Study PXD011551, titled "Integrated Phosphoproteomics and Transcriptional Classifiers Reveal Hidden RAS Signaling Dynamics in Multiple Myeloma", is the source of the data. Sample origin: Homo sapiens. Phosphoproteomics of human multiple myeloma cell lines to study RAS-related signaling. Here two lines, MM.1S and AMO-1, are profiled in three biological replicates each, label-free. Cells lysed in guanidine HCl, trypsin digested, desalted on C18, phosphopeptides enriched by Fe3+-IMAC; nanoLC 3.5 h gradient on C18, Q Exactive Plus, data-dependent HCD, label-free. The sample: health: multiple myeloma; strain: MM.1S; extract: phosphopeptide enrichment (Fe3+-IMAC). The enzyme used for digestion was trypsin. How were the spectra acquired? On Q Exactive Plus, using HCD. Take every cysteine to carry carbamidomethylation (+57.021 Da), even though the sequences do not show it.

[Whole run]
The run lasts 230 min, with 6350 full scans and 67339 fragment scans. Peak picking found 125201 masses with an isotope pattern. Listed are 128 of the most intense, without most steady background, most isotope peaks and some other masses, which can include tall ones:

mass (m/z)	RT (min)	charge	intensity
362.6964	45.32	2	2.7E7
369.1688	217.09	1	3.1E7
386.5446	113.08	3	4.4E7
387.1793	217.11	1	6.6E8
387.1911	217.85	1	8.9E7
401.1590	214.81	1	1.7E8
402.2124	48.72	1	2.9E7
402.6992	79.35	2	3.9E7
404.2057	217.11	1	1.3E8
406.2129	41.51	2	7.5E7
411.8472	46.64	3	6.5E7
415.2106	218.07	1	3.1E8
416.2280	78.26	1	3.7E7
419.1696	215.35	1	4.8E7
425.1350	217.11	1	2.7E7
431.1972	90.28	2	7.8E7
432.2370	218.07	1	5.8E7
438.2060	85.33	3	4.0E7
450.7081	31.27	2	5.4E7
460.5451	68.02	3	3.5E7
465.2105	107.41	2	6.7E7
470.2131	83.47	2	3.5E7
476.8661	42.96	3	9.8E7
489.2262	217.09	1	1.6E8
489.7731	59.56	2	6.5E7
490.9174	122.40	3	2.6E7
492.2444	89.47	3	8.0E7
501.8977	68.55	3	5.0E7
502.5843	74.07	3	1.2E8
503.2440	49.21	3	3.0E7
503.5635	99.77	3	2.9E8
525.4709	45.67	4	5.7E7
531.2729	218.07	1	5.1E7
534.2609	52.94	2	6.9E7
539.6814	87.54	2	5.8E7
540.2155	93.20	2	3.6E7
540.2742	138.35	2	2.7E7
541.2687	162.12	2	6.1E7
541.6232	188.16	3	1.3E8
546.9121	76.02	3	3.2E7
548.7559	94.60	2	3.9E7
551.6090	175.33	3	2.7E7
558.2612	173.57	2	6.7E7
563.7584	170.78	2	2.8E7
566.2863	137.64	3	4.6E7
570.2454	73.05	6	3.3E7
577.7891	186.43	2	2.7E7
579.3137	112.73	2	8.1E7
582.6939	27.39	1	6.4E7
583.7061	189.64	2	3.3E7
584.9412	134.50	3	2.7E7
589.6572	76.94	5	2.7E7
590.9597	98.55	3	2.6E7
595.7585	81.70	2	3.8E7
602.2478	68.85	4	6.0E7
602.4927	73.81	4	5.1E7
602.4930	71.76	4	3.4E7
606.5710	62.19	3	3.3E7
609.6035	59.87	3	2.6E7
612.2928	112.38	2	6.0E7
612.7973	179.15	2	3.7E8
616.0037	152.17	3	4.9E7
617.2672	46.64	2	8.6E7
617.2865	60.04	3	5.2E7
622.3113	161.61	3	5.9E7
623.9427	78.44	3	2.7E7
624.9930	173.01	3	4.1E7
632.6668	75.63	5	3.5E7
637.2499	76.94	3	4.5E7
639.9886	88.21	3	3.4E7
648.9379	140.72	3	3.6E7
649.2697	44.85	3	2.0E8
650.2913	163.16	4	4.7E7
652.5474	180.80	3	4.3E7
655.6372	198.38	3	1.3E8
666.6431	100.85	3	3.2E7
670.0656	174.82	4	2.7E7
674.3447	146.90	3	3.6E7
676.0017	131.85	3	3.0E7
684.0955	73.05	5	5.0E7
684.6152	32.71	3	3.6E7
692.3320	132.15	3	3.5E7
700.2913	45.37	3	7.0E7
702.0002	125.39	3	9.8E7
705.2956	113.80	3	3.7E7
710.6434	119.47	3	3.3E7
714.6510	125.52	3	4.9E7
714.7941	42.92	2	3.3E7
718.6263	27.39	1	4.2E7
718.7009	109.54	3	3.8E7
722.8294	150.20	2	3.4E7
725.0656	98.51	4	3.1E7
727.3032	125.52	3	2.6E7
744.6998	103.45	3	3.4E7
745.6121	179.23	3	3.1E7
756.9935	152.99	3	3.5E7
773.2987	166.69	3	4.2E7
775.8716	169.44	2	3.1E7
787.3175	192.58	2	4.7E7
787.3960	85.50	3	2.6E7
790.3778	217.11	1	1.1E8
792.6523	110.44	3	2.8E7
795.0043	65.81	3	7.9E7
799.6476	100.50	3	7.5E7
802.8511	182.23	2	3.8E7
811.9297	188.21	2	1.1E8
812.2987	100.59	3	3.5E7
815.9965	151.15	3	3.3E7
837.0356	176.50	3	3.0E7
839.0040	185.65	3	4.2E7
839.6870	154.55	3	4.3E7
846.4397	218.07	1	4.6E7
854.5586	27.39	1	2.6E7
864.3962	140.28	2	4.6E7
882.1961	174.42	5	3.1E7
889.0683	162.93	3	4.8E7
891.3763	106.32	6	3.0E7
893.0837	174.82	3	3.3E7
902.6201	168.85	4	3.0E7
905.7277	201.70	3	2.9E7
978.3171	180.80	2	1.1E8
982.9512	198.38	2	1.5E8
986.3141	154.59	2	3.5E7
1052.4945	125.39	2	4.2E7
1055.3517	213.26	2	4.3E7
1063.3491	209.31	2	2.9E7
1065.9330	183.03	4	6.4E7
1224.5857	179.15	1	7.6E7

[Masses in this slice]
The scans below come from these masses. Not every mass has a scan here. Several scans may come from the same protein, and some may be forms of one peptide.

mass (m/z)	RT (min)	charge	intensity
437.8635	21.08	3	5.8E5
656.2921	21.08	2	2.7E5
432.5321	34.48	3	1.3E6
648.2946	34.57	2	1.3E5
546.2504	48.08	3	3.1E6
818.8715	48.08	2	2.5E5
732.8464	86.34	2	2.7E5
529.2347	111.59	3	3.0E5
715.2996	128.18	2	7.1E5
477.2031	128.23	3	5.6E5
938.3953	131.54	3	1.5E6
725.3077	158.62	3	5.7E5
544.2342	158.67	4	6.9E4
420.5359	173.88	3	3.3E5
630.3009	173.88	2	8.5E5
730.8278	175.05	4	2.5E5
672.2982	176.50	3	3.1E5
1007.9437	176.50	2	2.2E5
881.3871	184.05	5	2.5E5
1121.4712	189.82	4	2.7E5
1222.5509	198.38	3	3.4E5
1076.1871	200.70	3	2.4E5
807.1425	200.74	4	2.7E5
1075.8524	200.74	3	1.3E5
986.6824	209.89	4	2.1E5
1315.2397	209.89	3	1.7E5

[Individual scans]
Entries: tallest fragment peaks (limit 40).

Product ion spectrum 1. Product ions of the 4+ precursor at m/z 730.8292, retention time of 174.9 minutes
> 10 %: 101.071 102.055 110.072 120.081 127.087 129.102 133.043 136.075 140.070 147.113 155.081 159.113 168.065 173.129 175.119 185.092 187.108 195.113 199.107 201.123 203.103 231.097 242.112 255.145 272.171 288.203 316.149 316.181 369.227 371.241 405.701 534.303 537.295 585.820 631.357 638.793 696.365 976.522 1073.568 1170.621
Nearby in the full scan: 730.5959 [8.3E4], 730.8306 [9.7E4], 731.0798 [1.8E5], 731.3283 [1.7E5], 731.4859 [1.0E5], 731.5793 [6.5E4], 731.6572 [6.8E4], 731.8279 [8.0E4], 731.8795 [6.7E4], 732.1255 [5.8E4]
Fragment assignments:
175.12: y1 +R
272.17: y2 +P
371.24: y3 +V
534.30: y4 +Y
631.36: y5 +P
316.18: y5²⁺
976.52: y8 +PFT
1073.57: y9 +P
537.30: y9²⁺
1170.62: y10 +P
585.82: y10²⁺
231.10: b2 +TE
255.15: y2-NH3
203.10: a2
195.11: internal-PP
199.11: internal-TP
102.06: imm. E
110.07: imm. H
120.08: imm. F
136.08: imm. Y
Potential peptides:
* TEEPASDKGS[Phospho]EAEAHMPPPFTPYVPR, probability 0.50
* TEEPAS[Phospho]DKGSEAEAHMPPPFTPYVPR, probability 0.40
Source protein: Mechanosensitive cation channel TMEM63A (TMEM63A, O94886)

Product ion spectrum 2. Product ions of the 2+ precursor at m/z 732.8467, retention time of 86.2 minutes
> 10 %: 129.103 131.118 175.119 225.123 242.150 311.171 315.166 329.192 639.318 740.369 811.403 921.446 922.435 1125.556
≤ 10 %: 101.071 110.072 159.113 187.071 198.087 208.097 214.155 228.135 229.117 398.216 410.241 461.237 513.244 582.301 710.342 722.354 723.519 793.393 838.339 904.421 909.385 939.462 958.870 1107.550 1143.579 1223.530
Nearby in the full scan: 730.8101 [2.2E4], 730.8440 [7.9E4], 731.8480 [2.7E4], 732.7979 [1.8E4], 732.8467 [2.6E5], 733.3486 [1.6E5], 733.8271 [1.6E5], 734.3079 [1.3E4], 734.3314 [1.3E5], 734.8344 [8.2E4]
Fragment assignments:
175.12: y1 +R
329.19: y3 +PG
838.34: y8
909.39: y9 +A
1223.53: y12 +SVQ
242.15: b2 +LQ
398.22: y4-H3PO4
582.30: y6-H3PO4
639.32: y7-H3PO4
740.37: y8-H3PO4
811.40: y9-H3PO4
939.46: y10-H3PO4
1125.56: y12-H3PO4
225.12: b2-NH3
311.17: b3-H2O
410.24: b4-H2O
214.16: a2
228.14: internal-VQ
315.17: internal-QSV
101.07: imm. Q
Potential peptides:
* LQSVQATGPSS[Phospho]PGR, probability 0.95
Source protein: Colorectal mutant cancer protein (MCC, P23508)

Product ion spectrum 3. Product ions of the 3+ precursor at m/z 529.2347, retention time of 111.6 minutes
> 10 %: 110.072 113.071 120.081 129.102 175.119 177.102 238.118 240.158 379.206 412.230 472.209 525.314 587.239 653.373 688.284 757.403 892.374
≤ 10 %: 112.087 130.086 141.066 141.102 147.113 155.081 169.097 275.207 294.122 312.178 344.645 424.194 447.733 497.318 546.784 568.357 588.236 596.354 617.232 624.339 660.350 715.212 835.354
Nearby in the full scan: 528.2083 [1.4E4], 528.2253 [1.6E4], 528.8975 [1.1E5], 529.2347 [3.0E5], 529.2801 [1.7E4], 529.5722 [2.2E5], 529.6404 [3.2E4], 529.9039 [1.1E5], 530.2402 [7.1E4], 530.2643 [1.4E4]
Fragment assignments:
175.12: y1 +R
312.18: y2 +H
472.21: y3 +C
587.24: y4 +D
294.12: y4²⁺
688.28: y5 +T
344.65: y5²⁺
835.35: y6 +F
892.37: y7 +G
120.08: b2-NH3²⁺
412.23: b4-H3PO4
525.31: b5-H3PO4
596.35: b6-H3PO4
653.37: b7-H3PO4
110.07: imm. H
112.09: imm. R-NH3
Potential peptides:
* RVSS[Phospho]LAGFTDCHR, probability 0.65
* RVS[Phospho]SLAGFTDCHR, probability 0.30
Source protein: Transient receptor potential cation channel subfamily M member 7 (TRPM7, Q96QT4)

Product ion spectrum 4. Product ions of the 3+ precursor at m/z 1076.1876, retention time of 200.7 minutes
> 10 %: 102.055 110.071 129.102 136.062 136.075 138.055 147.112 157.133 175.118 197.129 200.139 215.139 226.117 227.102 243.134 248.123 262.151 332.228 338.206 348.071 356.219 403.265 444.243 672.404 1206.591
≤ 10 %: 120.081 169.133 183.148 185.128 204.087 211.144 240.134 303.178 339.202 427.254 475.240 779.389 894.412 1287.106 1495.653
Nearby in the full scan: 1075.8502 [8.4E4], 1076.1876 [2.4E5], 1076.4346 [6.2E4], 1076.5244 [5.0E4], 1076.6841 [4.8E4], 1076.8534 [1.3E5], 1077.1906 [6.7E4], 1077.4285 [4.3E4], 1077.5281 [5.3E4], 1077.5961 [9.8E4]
Fragment assignments:
147.11: y1 +K
332.23: y3 +GK
403.27: y4 +A
672.40: y7 +PTA
243.13: b2 +EL
356.22: b3 +L
427.25: b4 +A
129.10: y1-H2O
1206.59: y12-H3PO4
1287.11: y26-H3PO4²⁺
338.21: b3-H2O
102.06: a1
215.14: a2
120.08: imm. F
Potential peptides:
* ELLAKPIGPDDAIDALSSDFTCGS[Phospho]PTAAGKK with an M+1 precursor, probability 0.75
* ELLAKPIGPDDAIDALSSDFT[Phospho]CGSPTAAGKK with an M+1 precursor, probability 0.10
* anything else, probability 0.15
Source protein: Isoform 5 of Calpastatin (CAST, P20810-5) (or a close relative)

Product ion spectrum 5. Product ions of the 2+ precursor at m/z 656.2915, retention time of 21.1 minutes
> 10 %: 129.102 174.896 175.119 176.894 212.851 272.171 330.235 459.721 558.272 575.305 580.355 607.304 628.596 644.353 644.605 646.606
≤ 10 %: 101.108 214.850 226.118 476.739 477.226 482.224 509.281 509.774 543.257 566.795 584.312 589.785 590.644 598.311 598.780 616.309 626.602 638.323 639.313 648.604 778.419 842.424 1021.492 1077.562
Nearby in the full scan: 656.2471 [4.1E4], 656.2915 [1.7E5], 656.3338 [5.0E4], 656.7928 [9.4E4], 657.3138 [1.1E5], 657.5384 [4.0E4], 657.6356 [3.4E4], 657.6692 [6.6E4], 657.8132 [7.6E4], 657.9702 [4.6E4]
Fragment assignments:
175.12: y1 +R
272.17: y2 +P
644.35: y5 +PKM[Oxidation]
580.36: y5-CH4SO
842.42: y7-H3PO4
543.26: y9-H3PO4²⁺
226.12: b2-H2O
101.11: a1
607.30: parent-H3PO4²⁺
Potential peptides:
* KDQES[Phospho]PKM[Oxidation]PR, probability 0.99
Source protein: Phosphatidylinositol 3,4,5-trisphosphate 5-phosphatase 1 (INPP5D, Q92835)

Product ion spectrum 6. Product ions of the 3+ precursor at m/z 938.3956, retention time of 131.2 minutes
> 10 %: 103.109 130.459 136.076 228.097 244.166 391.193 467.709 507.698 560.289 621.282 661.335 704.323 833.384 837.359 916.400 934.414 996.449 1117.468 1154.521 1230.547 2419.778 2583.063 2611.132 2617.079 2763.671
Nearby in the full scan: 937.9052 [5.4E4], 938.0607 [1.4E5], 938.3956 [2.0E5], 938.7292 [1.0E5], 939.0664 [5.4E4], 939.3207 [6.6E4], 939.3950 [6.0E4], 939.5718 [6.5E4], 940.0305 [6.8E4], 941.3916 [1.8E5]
Fragment assignments:
391.19: y3 +SER
621.28: y5 +TE
837.36: y7 +SE
934.41: y8 +P
467.71: y8²⁺
833.38: b8
996.45: b9 +Y
1154.52: b11 +GT
916.40: y8-H2O
1117.47: y10-H3PO4
1230.55: y11-H3PO4
136.08: imm. Y
Potential peptides:
* RGPNYTSGYGTNSELS[Phospho]NPSETESER with an M+1 precursor, probability 0.90
Source protein: RNA-binding protein FXR1 (FXR1, P51114)

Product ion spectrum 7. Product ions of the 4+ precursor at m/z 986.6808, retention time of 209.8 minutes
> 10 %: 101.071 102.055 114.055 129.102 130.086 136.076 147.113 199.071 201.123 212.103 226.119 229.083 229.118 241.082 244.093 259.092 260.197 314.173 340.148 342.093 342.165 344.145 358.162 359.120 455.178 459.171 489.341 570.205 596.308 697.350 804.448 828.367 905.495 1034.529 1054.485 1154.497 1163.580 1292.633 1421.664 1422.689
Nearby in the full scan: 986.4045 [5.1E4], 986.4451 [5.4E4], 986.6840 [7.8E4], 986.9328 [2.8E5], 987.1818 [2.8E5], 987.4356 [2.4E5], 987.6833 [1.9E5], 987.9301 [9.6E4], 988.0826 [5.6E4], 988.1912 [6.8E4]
Fragment assignments:
147.11: y1 +K
260.20: y2 +L
489.34: y4 +TK
804.45: y7 +GEE
905.50: y8 +T
1034.53: y9 +E
1163.58: y10 +E
1292.63: y11 +E
1421.66: y12 +E
1054.49: y18²⁺
114.06: b1 +[Acetyl]-A
229.08: b2 +D
342.17: b3 +I
828.37: b7
129.10: y1-H2O
130.09: y1-NH3
1154.50: b10-H3PO4
314.17: a3
340.15: internal-ELD-H2O
344.15: internal-DID
358.16: internal-ELD
359.12: internal-DQD
459.17: internal-DLDD
101.07: imm. Q
102.06: imm. E
Potential peptides:
* [Acetyl]-ADIDNKEQS[Phospho]ELDQDLDDVEEVEEEETGEETKLK, probability 0.90
Source protein: Nucleosome assembly protein 1-like 1 (NAP1L1, P55209)

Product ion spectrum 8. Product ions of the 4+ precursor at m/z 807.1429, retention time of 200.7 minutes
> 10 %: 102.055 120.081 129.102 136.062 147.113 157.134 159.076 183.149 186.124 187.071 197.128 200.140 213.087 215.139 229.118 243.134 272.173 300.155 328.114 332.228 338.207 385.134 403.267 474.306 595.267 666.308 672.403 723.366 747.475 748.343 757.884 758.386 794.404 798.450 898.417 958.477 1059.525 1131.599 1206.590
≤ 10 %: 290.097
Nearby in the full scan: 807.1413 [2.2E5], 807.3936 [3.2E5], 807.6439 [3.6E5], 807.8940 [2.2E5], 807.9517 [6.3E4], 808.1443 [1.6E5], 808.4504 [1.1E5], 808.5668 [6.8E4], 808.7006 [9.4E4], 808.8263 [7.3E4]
Fragment assignments:
147.11: y1 +K
332.23: y3 +GK
403.27: y4 +A
474.31: y5 +A
672.40: y7 +PT
243.13: b2 +EL
129.10: y1-H2O
798.45: y9-H3PO4
958.48: y10-H3PO4
1059.53: y11-H3PO4
1206.59: y12-H3PO4
748.34: y15-H3PO4²⁺
338.21: b3-H2O
747.48: b7-H2O
1131.60: b11-H2O
102.06: a1
215.14: a2
159.08: internal-DA-CO
186.12: internal-GK
187.07: internal-DA
200.14: internal-AK
213.09: internal-PD
229.12: internal-ID
290.10: internal-SSD
300.16: internal-DAI
328.11: internal-PDD
385.13: internal-GPDD
120.08: imm. F
Potential peptides:
* ELLAKPIGPDDAIDALSSDFTCGS[Phospho]PTAAGKK, probability 0.90
Source protein: Isoform 5 of Calpastatin (CAST, P20810-5) (or a close relative)

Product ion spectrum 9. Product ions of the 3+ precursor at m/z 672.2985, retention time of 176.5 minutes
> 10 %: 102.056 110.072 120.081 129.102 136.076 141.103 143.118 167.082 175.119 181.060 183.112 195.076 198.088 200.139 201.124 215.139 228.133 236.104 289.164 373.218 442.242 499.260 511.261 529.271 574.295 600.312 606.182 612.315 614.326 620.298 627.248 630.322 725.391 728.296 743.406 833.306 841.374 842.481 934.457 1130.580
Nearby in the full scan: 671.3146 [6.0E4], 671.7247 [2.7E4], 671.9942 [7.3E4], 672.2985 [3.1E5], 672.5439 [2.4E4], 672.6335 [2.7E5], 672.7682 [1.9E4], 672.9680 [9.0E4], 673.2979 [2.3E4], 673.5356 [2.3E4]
Fragment assignments:
175.12: y1 +R
373.22: y3 +PT
627.25: y5 +SS[Phospho]
728.30: y6 +T
841.37: y7 +L
228.13: b2 +NI
833.31: b7
442.24: y4-H3PO4
529.27: y5-H3PO4
630.32: y6-H3PO4
743.41: y7-H3PO4
600.31: y11-H3PO4²⁺
200.14: a2
215.14: internal-LT
102.06: imm. E
Potential peptides:
* NINM[Oxidation]DNDLEVLTSS[Phospho]PTR, probability 0.95
Source protein: Ubiquitin carboxyl-terminal hydrolase 16 (USP16, Q9Y5T5)

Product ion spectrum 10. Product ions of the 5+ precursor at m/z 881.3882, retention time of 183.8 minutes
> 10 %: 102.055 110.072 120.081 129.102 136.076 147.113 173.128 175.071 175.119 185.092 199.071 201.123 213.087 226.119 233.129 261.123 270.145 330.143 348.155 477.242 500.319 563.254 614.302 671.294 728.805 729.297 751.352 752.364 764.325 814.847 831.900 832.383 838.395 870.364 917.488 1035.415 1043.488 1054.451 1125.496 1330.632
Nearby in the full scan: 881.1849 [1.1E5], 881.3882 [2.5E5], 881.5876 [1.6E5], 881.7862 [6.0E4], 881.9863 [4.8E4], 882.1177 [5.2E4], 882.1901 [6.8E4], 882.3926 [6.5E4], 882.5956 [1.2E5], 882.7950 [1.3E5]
Fragment assignments:
175.12: y1 +R
477.24: y4 +STN
614.30: y5 +H
751.35: y6 +H
838.40: y7 +S
1054.45: y9 +SE
1125.50: y10 +A
563.25: y10²⁺
671.29: y12²⁺ +TD
728.81: y13²⁺ +D
764.33: y14²⁺ +A
814.85: y15²⁺ +T
175.07: b2 +SS
917.49: b9
1330.63: b13
870.36: y16-NH3²⁺
1035.42: y19-H3PO4²⁺
270.15: b3-H2O
173.13: internal-SI-CO
185.09: internal-DP-CO
201.12: internal-SI
213.09: internal-DP
233.13: internal-PY-CO
261.12: internal-PY
330.14: internal-PYS-H2O
348.16: internal-PYS
102.06: imm. E
110.07: imm. H
136.08: imm. Y
Potential peptides:
* SSISSVLKDPDSNPYSLLDNTES[Phospho]DQTADTDASESHHSTNR with an M+2 precursor, probability 0.60
* SSISSVLKDPDSNPYS[Phospho]LLDNTESDQTADTDASESHHSTNR with an M+2 precursor, probability 0.15
* SSISSVLKDPDSNPYSLLDNT[Phospho]ESDQTADTDASESHHSTNR with an M+2 precursor, probability 0.05
* anything else, probability 0.20
Source protein: RNA-binding protein FXR1 (FXR1, P51114)

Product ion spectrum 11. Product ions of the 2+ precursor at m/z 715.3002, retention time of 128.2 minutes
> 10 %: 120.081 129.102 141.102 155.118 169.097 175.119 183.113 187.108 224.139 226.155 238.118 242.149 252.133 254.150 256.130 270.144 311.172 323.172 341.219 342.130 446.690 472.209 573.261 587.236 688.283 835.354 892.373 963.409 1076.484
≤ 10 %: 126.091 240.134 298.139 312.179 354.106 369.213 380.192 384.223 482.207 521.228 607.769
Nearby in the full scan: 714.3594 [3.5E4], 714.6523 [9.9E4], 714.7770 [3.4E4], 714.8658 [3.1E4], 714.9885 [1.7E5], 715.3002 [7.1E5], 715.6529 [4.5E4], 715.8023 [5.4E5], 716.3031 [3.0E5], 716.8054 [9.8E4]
Fragment assignments:
175.12: y1 +R
312.18: y2 +H
472.21: y3 +C
587.24: y4 +D
688.28: y5 +T
835.35: y6 +F
892.37: y7 +G
446.69: y7²⁺
963.41: y8 +A
482.21: y8²⁺
187.11: b2 +VS
354.11: b3 +S[Phospho]
573.26: y10-H3PO4²⁺
169.10: b2-H2O
256.13: b3-H3PO4
369.21: b4-H3PO4
242.15: internal-LAG
120.08: imm. F
Potential peptides:
* VSS[Phospho]LAGFTDCHR, probability 0.98
Source protein: Transient receptor potential cation channel subfamily M member 7 (TRPM7, Q96QT4)

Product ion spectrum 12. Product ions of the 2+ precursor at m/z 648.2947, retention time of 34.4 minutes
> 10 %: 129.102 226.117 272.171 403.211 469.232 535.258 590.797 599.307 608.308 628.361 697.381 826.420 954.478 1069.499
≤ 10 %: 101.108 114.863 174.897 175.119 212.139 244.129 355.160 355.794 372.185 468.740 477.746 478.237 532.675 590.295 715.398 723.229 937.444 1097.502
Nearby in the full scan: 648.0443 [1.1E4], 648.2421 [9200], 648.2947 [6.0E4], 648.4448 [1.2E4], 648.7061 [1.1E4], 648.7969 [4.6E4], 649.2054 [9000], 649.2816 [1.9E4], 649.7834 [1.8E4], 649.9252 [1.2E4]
Compared with scan 5, the neutral mass is about 15.99 Da lighter. The peaks in common include that scan's y1 and y2. Shifted by that mass: that scan's y5 to 628.36.
Fragment assignments:
175.12: y1 +R
272.17: y2 +P
403.21: y3 +M
628.36: y5 +PK
244.13: b2 +KD
372.19: b3 +Q
697.38: y6-H3PO4
826.42: y7-H3PO4
954.48: y8-H3PO4
477.75: y8-H3PO4²⁺
1069.50: y9-H3PO4
535.26: y9-H3PO4²⁺
226.12: b2-H2O
355.16: b3-NH3
101.11: a1
599.31: parent-H3PO4²⁺
Potential peptides:
* KDQES[Phospho]PKMPR, probability 0.99
Source protein: Phosphatidylinositol 3,4,5-trisphosphate 5-phosphatase 1 (INPP5D, Q92835)

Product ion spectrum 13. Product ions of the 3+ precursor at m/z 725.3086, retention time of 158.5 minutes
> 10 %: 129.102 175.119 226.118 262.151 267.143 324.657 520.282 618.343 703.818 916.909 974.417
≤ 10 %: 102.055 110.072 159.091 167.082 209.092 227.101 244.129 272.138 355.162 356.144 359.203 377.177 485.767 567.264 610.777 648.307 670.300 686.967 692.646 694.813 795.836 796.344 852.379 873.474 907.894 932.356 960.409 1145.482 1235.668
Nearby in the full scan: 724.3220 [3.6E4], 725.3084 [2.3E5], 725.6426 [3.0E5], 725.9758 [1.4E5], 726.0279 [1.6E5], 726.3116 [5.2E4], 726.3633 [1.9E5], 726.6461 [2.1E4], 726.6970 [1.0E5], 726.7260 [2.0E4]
Fragment assignments:
175.12: y1 +R
262.15: y2 +S
377.18: y3 +D
267.14: y4²⁺ +R
648.31: y5 +D
324.66: y5²⁺
567.26: y10²⁺
610.78: y11²⁺ +S
703.82: y12²⁺ +W
244.13: b2 +KD
694.81: y12-H2O²⁺
795.84: y14-H3PO4²⁺
852.38: y15-H3PO4²⁺
916.91: y16-H3PO4²⁺
974.42: y17-H3PO4²⁺
226.12: b2-H2O
227.10: b2-NH3
355.16: b3-H2O
356.14: b3-NH3
670.30: b6-H3PO4
907.89: b16-H3PO4²⁺
692.65: parent-H3PO4³⁺
102.06: imm. E
159.09: imm. W
796.34: y14-H3PO4²⁺+i
Potential peptides:
* KDELS[Phospho]DWSLAGEDDRDSR, probability 0.98
Source protein: RNA-binding protein FXR1 (FXR1, P51114)

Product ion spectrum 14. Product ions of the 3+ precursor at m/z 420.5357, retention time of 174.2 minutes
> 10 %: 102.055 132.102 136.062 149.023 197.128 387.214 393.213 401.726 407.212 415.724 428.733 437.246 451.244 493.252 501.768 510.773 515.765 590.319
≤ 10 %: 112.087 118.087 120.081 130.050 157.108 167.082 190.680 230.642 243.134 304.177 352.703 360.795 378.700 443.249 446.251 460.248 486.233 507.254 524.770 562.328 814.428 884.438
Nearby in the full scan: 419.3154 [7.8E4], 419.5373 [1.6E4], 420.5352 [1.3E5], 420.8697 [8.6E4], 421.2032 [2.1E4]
Fragment assignments:
132.10: y1 +L
304.18: b2 +RF
230.64: b3²⁺ +R
352.70: b5²⁺ +FP
243.13: y2-H2O
443.25: b3-NH3
590.32: b4-NH3
387.21: b6-H3PO4²⁺
415.72: b7-H3PO4²⁺
451.24: b8-H3PO4²⁺
515.77: b9-H3PO4²⁺
102.06: imm. E
112.09: imm. R-NH3
120.08: imm. F
Potential peptides:
* RFRFPS[Phospho]GAEL, probability 0.99
Source protein: Transmembrane channel-like protein 8 (TMC8, Q8IU68)

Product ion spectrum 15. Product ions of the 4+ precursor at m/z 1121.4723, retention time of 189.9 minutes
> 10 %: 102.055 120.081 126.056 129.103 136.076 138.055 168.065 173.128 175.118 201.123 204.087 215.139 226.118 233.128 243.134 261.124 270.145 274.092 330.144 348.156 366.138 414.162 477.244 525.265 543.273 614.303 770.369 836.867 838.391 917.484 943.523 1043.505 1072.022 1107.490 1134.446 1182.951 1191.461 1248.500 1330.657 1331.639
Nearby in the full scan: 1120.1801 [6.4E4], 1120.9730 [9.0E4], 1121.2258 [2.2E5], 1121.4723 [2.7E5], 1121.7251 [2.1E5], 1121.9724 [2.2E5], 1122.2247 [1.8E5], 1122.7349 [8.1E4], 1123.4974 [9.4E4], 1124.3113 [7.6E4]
Fragment assignments:
175.12: y1 +R
477.24: y4 +STN
614.30: y5 +H
838.39: y7 +SH
1134.45: y9 +S[Phospho]E
917.48: b9
1330.66: b13
1107.49: y10-H3PO4
1182.95: y21-H3PO4²⁺
270.15: b3-H2O
543.27: b6-H2O
330.14: internal-PYS-H2O
348.16: internal-PYS
414.16: internal-PDSN
102.06: imm. E
136.08: imm. Y
Potential peptides:
* SSISSVLKDPDSNPYSLLDNTES[Phospho]DQTADTDAS[Phospho]ESHHSTNR with an M+2 precursor, probability 0.15
* SSISSVLKDPDSNPYSLLDNT[Phospho]ESDQTADTDAS[Phospho]ESHHSTNR with an M+2 precursor, probability 0.10
* SSISSVLKDPDSNPYSLLDNTESDQT[Phospho]ADTDAS[Phospho]ESHHSTNR with an M+2 precursor, probability 0.05
* anything else, probability 0.70
Source protein: RNA-binding protein FXR1 (FXR1, P51114), if the peptide is right

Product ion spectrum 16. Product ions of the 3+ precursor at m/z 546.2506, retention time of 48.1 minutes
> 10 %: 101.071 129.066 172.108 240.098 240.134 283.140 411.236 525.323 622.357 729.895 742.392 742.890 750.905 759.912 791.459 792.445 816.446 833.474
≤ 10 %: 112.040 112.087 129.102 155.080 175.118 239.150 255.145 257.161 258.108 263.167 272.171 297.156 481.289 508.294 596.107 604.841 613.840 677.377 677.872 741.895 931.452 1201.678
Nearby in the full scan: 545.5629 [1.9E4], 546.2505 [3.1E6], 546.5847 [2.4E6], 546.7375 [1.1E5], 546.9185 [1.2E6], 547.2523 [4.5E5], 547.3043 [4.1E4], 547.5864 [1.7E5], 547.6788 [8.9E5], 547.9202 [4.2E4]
Fragment assignments:
175.12: y1 +R
272.17: y2 +P
525.32: y4 +PR
263.17: y4²⁺
931.45: y8
255.15: y2-NH3
508.29: y4-NH3
833.47: y8-H3PO4
481.29: y9-H3PO4²⁺
622.36: y12-H3PO4²⁺
240.13: internal-PAA
283.14: internal-QPG
411.24: internal-PGQK
101.07: imm. Q
112.09: imm. R-NH3
Potential peptides:
* S[Phospho]QPGQKPAAS[Phospho]PRPR, probability 0.90
Source protein: Isoform 5 of Calpastatin (CAST, P20810-5)

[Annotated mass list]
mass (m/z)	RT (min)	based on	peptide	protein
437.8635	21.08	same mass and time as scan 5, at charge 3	KDQES[Phospho]PKM[Oxidation]PR	INPP5D
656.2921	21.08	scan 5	KDQES[Phospho]PKM[Oxidation]PR	INPP5D
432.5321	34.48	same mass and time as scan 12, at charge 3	KDQES[Phospho]PKMPR	INPP5D
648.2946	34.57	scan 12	KDQES[Phospho]PKMPR	INPP5D
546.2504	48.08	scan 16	S[Phospho]QPGQKPAAS[Phospho]PRPR	CAST
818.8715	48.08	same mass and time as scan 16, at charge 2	S[Phospho]QPGQKPAAS[Phospho]PRPR	CAST
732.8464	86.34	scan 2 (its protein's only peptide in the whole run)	LQSVQATGPSS[Phospho]PGR	MCC (rests on one peptide)
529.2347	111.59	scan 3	RVSS[Phospho]LAGFTDCHR (site uncertain)	TRPM7
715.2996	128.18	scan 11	VSS[Phospho]LAGFTDCHR	TRPM7
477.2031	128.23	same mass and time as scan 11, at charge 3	VSS[Phospho]LAGFTDCHR	TRPM7
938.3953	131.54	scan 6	RGPNYTSGYGTNSELS[Phospho]NPSETESER with an M+1 precursor	FXR1
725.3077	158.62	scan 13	KDELS[Phospho]DWSLAGEDDRDSR	FXR1
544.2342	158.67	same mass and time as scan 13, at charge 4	KDELS[Phospho]DWSLAGEDDRDSR	FXR1
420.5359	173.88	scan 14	RFRFPS[Phospho]GAEL	TMC8
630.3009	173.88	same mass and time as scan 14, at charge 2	RFRFPS[Phospho]GAEL	TMC8
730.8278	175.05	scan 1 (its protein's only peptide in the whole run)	TEEPASDKGS[Phospho]EAEAHMPPPFTPYVPR (site uncertain)	TMEM63A (rests on one peptide)
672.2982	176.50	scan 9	NINM[Oxidation]DNDLEVLTSS[Phospho]PTR	USP16
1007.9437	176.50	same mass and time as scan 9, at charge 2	NINM[Oxidation]DNDLEVLTSS[Phospho]PTR	USP16
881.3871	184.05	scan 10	SSISSVLKDPDSNPYSLLDNTES[Phospho]DQTADTDASESHHSTNR with an M+2 precursor (site uncertain)	FXR1
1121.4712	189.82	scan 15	SSISSVLKDPDSNPYSLLDNTES[Phospho]DQTADTDAS[Phospho]ESHHSTNR with an M+2 precursor (only a guess)	FXR1, if the peptide is right
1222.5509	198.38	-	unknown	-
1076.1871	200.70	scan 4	ELLAKPIGPDDAIDALSSDFTCGS[Phospho]PTAAGKK with an M+1 precursor (site uncertain)	CAST (or a close relative)
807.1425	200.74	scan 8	ELLAKPIGPDDAIDALSSDFTCGS[Phospho]PTAAGKK	CAST (or a close relative)
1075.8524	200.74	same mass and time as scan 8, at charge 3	ELLAKPIGPDDAIDALSSDFTCGS[Phospho]PTAAGKK	CAST (or a close relative)
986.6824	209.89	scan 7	[Acetyl]-ADIDNKEQS[Phospho]ELDQDLDDVEEVEEEETGEETKLK	NAP1L1
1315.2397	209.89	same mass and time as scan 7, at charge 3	[Acetyl]-ADIDNKEQS[Phospho]ELDQDLDDVEEVEEEETGEETKLK	NAP1L1

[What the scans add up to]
- Scans 3 and 11: 2 peptides of Transient receptor potential cation channel subfamily M member 7 (TRPM7, Q96QT4). These scans cover residues 1474-1486 of its 1865 residues.
- Scans 4, 8 and 16: 2 peptides of Isoform 5 of Calpastatin (CAST, P20810-5). These scans cover residues 2-15 and 268-298 of its 756 residues. 1 of the peptides could also come from a close relative.
- Scans 6, 10 and 13: 3 peptides of RNA-binding protein FXR1 (FXR1, P51114). These scans cover residues 391-433 and 463-502 of its 621 residues. Scan 15 may belong here too.